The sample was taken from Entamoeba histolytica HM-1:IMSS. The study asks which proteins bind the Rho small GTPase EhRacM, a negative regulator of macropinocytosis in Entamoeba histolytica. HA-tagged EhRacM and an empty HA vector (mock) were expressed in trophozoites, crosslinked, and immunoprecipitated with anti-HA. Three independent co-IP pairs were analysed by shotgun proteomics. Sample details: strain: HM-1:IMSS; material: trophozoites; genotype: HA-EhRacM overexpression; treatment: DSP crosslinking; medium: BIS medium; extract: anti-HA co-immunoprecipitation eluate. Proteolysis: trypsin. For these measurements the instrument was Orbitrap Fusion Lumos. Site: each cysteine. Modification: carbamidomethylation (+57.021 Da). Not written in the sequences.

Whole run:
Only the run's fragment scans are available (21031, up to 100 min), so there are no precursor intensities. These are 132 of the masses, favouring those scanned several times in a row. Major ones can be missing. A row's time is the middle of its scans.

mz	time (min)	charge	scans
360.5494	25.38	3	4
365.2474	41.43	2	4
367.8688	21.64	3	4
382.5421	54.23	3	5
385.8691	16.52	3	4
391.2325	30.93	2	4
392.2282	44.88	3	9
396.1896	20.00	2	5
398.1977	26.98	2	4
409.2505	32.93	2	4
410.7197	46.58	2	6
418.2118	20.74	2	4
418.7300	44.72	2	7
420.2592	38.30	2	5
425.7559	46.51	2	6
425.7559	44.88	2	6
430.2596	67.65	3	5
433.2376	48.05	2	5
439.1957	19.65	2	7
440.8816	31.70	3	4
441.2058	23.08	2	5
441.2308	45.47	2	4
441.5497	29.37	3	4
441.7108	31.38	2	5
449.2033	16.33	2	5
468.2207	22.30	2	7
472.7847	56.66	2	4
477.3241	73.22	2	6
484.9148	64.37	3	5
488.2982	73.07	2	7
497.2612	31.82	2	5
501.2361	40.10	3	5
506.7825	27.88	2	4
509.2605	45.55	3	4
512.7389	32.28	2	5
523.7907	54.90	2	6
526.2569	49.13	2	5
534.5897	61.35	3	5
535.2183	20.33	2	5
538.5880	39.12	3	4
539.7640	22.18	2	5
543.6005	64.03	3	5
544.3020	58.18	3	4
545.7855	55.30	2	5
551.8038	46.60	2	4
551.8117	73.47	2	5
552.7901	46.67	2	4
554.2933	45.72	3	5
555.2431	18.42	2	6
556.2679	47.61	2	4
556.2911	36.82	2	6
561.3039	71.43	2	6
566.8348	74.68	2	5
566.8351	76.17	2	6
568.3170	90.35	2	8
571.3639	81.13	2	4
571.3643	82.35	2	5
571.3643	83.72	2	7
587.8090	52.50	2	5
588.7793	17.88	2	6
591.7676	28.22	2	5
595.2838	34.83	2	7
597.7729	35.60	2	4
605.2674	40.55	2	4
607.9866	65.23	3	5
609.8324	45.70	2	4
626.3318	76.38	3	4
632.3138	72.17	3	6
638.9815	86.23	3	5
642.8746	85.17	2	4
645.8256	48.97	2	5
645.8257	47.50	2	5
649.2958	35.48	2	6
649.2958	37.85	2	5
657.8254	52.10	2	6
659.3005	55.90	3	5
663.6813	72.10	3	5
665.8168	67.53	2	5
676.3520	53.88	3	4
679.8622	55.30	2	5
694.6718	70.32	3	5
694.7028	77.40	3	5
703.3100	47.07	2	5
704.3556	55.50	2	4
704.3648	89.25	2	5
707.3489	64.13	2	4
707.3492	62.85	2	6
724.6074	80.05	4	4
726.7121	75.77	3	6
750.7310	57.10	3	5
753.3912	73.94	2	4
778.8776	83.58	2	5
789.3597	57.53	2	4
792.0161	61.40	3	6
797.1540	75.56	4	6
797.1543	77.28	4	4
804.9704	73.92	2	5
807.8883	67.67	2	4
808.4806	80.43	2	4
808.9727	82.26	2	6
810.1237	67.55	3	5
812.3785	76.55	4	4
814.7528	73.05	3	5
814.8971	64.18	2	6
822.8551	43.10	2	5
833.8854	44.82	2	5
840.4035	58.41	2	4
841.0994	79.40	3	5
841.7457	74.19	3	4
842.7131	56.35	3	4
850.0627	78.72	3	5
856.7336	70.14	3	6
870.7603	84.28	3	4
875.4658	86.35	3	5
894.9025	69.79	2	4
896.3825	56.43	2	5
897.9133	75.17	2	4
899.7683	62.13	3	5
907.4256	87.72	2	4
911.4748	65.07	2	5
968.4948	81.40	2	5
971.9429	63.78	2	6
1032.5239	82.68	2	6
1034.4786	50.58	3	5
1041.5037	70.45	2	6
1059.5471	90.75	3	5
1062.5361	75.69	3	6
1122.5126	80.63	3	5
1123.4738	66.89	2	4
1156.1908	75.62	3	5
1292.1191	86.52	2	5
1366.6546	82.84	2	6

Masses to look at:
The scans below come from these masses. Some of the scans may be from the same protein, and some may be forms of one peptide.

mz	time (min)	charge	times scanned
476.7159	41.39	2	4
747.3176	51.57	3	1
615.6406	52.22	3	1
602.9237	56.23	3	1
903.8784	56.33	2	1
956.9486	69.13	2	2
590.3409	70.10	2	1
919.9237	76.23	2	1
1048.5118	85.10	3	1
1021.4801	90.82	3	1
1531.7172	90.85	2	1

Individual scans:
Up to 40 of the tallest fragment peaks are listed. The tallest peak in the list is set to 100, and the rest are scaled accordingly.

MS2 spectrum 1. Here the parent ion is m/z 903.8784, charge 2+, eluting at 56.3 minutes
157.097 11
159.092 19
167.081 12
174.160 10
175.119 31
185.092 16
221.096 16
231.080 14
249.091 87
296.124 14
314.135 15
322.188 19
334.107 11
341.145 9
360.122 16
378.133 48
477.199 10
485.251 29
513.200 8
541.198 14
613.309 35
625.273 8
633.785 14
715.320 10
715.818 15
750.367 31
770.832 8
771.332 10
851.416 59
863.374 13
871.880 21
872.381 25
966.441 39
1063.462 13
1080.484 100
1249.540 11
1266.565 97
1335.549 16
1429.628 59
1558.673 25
Fragment ions: y1 (175.119); y2 (322.188); y3 (485.251); y4 (613.309); y5 (750.367); y6 (851.416); y7 (966.441); y8 (1080.484); y9 (1266.565); y9 2+ (633.785); y10 (1429.628); y10 2+ (715.320); y11 (1558.673); b2 (249.091); b3 (378.133); b4 (541.198); y8-NH3 (1063.462); y9-NH3 (1249.540); y9-NH3 2+ (625.273); y11-H2O 2+ (770.832); y11-NH3 2+ (771.332); b2-CH4SO (185.092); b2-H2O (231.080); b3-CH4SO (314.135); b3-H2O (360.122); b4-CH4SO (477.199); a2 (221.096); a4 (513.200); precursor-CH4SO 2+ (871.880); W immonium (159.092); y10 2+ 13C (715.818); precursor-CH4SO 2+ 13C (872.381)
Interpretation: M(ox)TEYWNDTHQYFR
Conf.: 0.99
Alternative assignments: none found
Source protein: Alpha-1,4 glucan phosphorylase (EHI_096830, C4LWJ2)

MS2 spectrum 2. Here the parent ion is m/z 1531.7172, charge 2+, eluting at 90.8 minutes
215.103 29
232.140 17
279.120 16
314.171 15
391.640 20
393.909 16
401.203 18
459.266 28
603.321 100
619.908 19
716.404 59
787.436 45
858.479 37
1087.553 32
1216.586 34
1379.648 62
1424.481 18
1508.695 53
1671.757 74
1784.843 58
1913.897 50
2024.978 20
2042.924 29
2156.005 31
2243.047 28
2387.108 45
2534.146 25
Fragment ions: y2 (232.140); y5 (459.266); y7 (603.321); y8 (716.404); y9 (787.436); y10 (858.479); y12 (1087.553); y13 (1216.586); y14 (1379.648); y15 (1508.695); y16 (1671.757); y17 (1784.843); y18 (1913.897); y19 (2042.924); y20 (2156.005); y21 (2243.047); y23 (2387.108); y24 (2534.146); b2 (215.103); b3 (314.171); b4 (401.203)
Interpretation: DVVSQFGSSLEELYEYENDAALGSGGLGR
Conf.: 0.99
Alternative assignments: none found
Source protein: Alpha-1,4 glucan phosphorylase (EHI_096830, C4LWJ2)

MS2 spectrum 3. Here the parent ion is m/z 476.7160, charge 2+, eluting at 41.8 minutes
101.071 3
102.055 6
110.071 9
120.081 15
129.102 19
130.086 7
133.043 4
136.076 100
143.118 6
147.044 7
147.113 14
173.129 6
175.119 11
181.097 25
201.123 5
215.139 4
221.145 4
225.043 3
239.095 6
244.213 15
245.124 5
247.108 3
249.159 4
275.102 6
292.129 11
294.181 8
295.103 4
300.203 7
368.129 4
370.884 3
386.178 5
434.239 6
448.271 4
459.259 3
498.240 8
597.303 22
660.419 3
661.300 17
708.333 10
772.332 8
Fragment ions: y1 (147.113); y2 (294.181); y4 (498.240); y5 (661.300); b2 (292.129); y1-H2O (129.102); y1-NH3 (130.086); y4-CH4SO (434.239); y5-CH4SO (597.303); y6-NH3 (772.332); b2-NH3 (275.102); internal YGM(ox) (368.129); Q immonium (101.071); F immonium (120.081); Y immonium (136.076)
Interpretation: YQYGM(ox)FK
Conf.: 0.99
Alternative assignments: none found
Source protein: Alpha-1,4 glucan phosphorylase (EHI_096830, C4LWJ2)

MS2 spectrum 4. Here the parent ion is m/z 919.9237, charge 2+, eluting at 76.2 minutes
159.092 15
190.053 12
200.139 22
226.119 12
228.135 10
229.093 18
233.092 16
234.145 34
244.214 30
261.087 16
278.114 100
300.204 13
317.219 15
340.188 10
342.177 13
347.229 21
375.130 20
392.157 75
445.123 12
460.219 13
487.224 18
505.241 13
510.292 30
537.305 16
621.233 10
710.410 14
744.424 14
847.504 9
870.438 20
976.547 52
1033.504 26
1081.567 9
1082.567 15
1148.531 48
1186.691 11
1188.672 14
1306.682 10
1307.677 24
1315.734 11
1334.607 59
Fragment ions: y2 (234.145); y3 (347.229); y4 (510.292); y6 (710.410); y7 (870.438); y8 (1033.504); y9 (1148.531); y10 (1334.607); b2 (278.114); b3 (392.157); b4 (505.241); b2-NH3 (261.087); b3-NH3 (375.130); internal NL-CO (200.139); internal NL (228.135); internal NN (229.093); internal NNL (342.177); W immonium (159.092)
Interpretation: YNNLWDYCSLYLSK
Conf.: 0.99
Alternative assignments: none found
Source protein: Alpha-1,4 glucan phosphorylase (EHI_096830, C4LWJ2)

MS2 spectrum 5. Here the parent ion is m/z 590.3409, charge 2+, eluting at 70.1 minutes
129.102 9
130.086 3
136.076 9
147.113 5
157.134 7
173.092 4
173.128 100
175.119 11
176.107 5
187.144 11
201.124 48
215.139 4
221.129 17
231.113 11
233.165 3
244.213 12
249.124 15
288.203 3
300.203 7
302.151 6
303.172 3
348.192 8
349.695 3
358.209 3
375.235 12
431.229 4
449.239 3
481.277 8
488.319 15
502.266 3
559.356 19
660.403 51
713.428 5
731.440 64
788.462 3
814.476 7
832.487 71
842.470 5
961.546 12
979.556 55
Fragment ions: y1 (175.119); y2 (288.203); y3 (375.235); y4 (488.319); y5 (559.356); y6 (660.403); y7 (731.440); y8 (832.487); y9 (979.556); b2 (201.124); b3 (348.192); b4 (449.239); y3-NH3 (358.209); y7-H2O (713.428); y8-H2O (814.476); y9-H2O (961.546); y9-H2O 2+ (481.277); b4-H2O (431.229); b5-H2O (502.266); a2 (173.128); internal TA (173.092); internal FT-CO (221.129); internal FT-H2O (231.113); internal FT (249.124)
Interpretation: SLFTATAISLR
Conf.: 0.99
Alternative assignments: none found
Source protein: Alpha-1,4 glucan phosphorylase (EHI_096830, C4LWJ2)

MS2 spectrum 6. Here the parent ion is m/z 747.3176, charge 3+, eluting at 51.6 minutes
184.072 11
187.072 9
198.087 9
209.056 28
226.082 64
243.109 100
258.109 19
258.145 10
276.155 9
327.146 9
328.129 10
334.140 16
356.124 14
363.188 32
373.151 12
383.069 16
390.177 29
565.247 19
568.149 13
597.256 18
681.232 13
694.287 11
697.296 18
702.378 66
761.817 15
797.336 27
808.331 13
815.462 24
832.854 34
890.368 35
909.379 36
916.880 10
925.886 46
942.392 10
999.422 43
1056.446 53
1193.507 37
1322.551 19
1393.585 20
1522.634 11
Fragment ions: y2 (276.155); y3 (363.188); y5 (565.247); y6 (694.287); y7 (808.331); y8 (909.379); y9 (1056.446); y10 (1193.507); y10 2+ (597.256); y11 (1322.551); y12 (1393.585); y12 2+ (697.296); y13 (1522.634); y13 2+ (761.817); y14 2+ (797.336); y15 2+ (832.854); y16 2+ (890.368); y17 2+ (925.886); y18 2+ (999.422); b2 (243.109); b3 (390.177); y2-H2O (258.145); y17-H2O 2+ (916.880); b2-NH3 (226.082); b3-NH3 (373.151); internal AD (187.072); internal ADA (258.109); internal FAD (334.140)
Interpretation: NQFADAAEAEHFTNESDSEK
Conf.: 0.99
Alternative assignments: none found
Source protein: Alpha-1,4 glucan phosphorylase (EHI_096830, C4LWJ2)

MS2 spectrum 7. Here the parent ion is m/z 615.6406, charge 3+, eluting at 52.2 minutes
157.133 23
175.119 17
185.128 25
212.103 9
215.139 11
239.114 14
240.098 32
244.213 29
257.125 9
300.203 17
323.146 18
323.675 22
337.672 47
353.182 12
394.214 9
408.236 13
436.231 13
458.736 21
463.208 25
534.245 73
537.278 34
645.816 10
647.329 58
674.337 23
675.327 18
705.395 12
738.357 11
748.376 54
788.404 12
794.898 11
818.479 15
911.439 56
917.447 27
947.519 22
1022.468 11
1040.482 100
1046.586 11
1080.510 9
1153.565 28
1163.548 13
Fragment ions: y1 (175.119); y3 (463.208); y4 (534.245); y5 (647.329); y6 (748.376); y7 (911.439); y8 (1040.482); y9 (1153.565); y10 2+ (645.816); y12 2+ (738.357); y13 2+ (794.898); b2 (257.125); y8-H2O (1022.468); b2-H2O (239.114); b2-NH3 (240.098); b3-NH3 (353.182); b5-H2O (537.278); b6-H2O (674.337); b6-NH3 (675.327); b6-H2O 2+ (337.672); b7-NH3 (788.404); b7-H2O 2+ (394.214); b8-NH3 (917.447); b8-H2O 2+ (458.736); b9-NH3 (1080.510); internal TL (215.139); internal ANH (323.146); internal IANH (436.231)
Interpretation: QQIANHIEYTLACQR
Conf.: 0.99
Alternative assignments: none found
Source protein: Alpha-1,4 glucan phosphorylase (EHI_096830, C4LWJ2)
Another precursor seems to contribute: ALVEIEGKPFK/2 at m/z 615.86, with b2 (185.128); y6 (705.395); y7 (818.479); y8 (947.519); y9 (1046.586)

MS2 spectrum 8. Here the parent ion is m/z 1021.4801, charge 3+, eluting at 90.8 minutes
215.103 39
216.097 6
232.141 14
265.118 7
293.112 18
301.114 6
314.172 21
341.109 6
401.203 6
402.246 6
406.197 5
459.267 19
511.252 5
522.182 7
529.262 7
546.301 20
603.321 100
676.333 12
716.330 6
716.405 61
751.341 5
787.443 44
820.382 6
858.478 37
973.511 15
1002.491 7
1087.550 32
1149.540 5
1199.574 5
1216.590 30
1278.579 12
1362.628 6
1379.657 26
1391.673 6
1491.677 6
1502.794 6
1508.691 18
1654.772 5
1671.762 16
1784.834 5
The same neutral mass as scan 2, at another charge and at about the same time. Shared peaks include scan 2's y9, y10, y12, y13, y14, y15, y16 and y17.
Fragment ions: y2 (232.141); y4 (402.246); y5 (459.267); y6 (546.301); y7 (603.321); y8 (716.405); y9 (787.443); y10 (858.478); y11 (973.511); y12 (1087.550); y13 (1216.590); y14 (1379.657); y15 (1508.691); y16 (1671.762); y17 (1784.834); b2 (215.103); b3 (314.172); b4 (401.203); b5 (529.262); b6 (676.333); b8 (820.382); b11 (1149.540); b12 (1278.579); b13 (1391.673); y13-NH3 (1199.574); y14-NH3 (1362.628); y15-NH3 (1491.677); b5-H2O (511.252); b7-NH3 (716.330); b10-H2O (1002.491); internal SQ (216.097); internal YE-CO (265.118); internal YE (293.112); internal NDA (301.114); internal ELY (406.197); internal YEND (522.182)
Interpretation: DVVSQFGSSLEELYEYENDAALGSGGLGR
Conf.: 0.99
Alternative assignments: none found
Source protein: Alpha-1,4 glucan phosphorylase (EHI_096830, C4LWJ2)

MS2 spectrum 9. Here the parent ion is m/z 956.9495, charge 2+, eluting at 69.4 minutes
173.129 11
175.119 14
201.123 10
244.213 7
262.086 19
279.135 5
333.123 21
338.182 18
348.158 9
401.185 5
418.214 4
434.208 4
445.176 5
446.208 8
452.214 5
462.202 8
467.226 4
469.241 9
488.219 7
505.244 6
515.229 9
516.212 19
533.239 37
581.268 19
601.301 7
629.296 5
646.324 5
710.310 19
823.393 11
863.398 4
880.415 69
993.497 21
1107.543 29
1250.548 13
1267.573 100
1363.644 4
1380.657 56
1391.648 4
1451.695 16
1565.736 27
Fragment ions: y1 (175.119); y2 (338.182); y3 (467.226); y4 (581.268); y5 (710.310); y6 (823.393); y7 (880.415); y8 (993.497); y9 (1107.543); y10 (1267.573); y11 (1380.657); y12 (1451.695); y13 (1565.736); b2 (201.123); b3 (348.158); b4 (462.202); b5 (533.239); b6 (646.324); y10-NH3 (1250.548); b4-NH3 (445.176); b5-CH4SO (469.241); b5-H2O (515.229); b5-NH3 (516.212); b6-NH3 (629.296); a2 (173.129); a4 (434.208); a5 (505.244); internal M(ox)N (262.086); internal M(ox)NA (333.123); internal LM(ox)NA (446.208)
Interpretation: SLM(ox)NAICNLGLENEYR
Conf.: 0.99
Alternative assignments: none found
Source protein: Alpha-1,4 glucan phosphorylase (EHI_096830, C4LWJ2)

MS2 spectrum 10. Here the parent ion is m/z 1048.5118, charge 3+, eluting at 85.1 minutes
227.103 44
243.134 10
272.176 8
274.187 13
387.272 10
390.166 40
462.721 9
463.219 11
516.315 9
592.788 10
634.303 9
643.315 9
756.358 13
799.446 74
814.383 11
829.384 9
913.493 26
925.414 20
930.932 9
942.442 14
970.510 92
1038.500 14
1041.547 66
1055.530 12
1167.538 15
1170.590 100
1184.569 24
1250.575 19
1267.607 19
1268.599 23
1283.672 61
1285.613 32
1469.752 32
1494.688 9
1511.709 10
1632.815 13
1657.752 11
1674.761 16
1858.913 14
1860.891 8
Fragment ions: y2 (274.187); y3 (387.272); y4 (516.315); y6 (799.446); y7 (913.493); y8 (970.510); y9 (1041.547); y10 (1170.590); y11 (1283.672); y12 (1469.752); y13 (1632.815); y15 (1858.913); b7 (814.383); b8 (942.442); b9 (1055.530); b10 (1184.569); b10 2+ (592.788); b11 (1285.613); b11 2+ (643.315); b13 (1511.709); b13 2+ (756.358); b14 (1674.761); b15 2+ (930.932); b8-NH3 (925.414); b8-H2O 2+ (462.721); b9-NH3 (1038.500); b10-NH3 (1167.538); b11-H2O (1267.607); b11-NH3 (1268.599); b13-NH3 (1494.688); b14-NH3 (1657.752); b14-NH3 2+ (829.384); internal PE (227.103); internal IE (243.134); internal PEY (390.166)
Interpretation: QQISHGYQIETPEYWLEAGNPWEIVR
Conf.: 0.99
Alternative assignments: none found
Source protein: Alpha-1,4 glucan phosphorylase (EHI_096830, C4LWJ2)

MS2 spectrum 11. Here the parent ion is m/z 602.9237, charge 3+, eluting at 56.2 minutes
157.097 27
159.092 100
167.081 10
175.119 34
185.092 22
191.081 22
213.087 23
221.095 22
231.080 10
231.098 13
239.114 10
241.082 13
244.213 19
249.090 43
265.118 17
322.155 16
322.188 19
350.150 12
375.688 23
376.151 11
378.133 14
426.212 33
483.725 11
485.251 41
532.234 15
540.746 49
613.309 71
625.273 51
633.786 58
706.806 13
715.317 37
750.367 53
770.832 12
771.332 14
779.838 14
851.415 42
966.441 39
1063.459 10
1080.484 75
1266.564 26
The same neutral mass as scan 1, in a different charge state and at about the same time. Shared peaks include that scan's y4, y5, y6, y7, y8, y9, y9 2+ and y10 2+.
Fragment ions: y1 (175.119); y2 (322.188); y3 (485.251); y4 (613.309); y5 (750.367); y5 2+ (375.688); y6 (851.415); y6 2+ (426.212); y7 (966.441); y7 2+ (483.725); y8 (1080.484); y8 2+ (540.746); y9 (1266.564); y9 2+ (633.786); y10 2+ (715.317); y11 2+ (779.838); b2 (249.090); b3 (378.133); y8-NH3 (1063.459); y8-NH3 2+ (532.234); y9-NH3 2+ (625.273); y10-NH3 2+ (706.806); y11-H2O 2+ (770.832); y11-NH3 2+ (771.332); b2-CH4SO (185.092); b2-H2O (231.080); a2 (221.095); internal TE-H2O (213.087); internal TE (231.098); internal TH (239.114); internal YW-CO (322.155); internal YW (350.150); W immonium (159.092)
Interpretation: M(ox)TEYWNDTHQYFR
Conf.: 0.99
Alternative assignments: none found
Source protein: Alpha-1,4 glucan phosphorylase (EHI_096830, C4LWJ2)

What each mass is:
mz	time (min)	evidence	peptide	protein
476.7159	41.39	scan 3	YQYGM(ox)FK	Alpha-1,4 glucan phosphorylase (C4LWJ2)
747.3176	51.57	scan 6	NQFADAAEAEHFTNESDSEK	Alpha-1,4 glucan phosphorylase (C4LWJ2)
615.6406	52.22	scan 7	QQIANHIEYTLACQR	Alpha-1,4 glucan phosphorylase (C4LWJ2)
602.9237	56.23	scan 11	M(ox)TEYWNDTHQYFR	Alpha-1,4 glucan phosphorylase (C4LWJ2)
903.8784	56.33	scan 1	M(ox)TEYWNDTHQYFR	Alpha-1,4 glucan phosphorylase (C4LWJ2)
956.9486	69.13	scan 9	SLM(ox)NAICNLGLENEYR	Alpha-1,4 glucan phosphorylase (C4LWJ2)
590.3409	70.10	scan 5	SLFTATAISLR	Alpha-1,4 glucan phosphorylase (C4LWJ2)
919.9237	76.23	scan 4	YNNLWDYCSLYLSK	Alpha-1,4 glucan phosphorylase (C4LWJ2)
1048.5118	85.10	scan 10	QQISHGYQIETPEYWLEAGNPWEIVR	Alpha-1,4 glucan phosphorylase (C4LWJ2)
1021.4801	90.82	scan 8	DVVSQFGSSLEELYEYENDAALGSGGLGR	Alpha-1,4 glucan phosphorylase (C4LWJ2)
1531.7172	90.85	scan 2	DVVSQFGSSLEELYEYENDAALGSGGLGR	Alpha-1,4 glucan phosphorylase (C4LWJ2)

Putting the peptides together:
- Scans 1, 2, 3, 4, 5, 6, 7, 8, 9, 10 and 11: 9 peptides of Alpha-1,4 glucan phosphorylase (EHI_096830, C4LWJ2). These scans cover residues 24-57, 64-78, 85-95, 98-110, 129-173 and 196-228 of its 884 residues.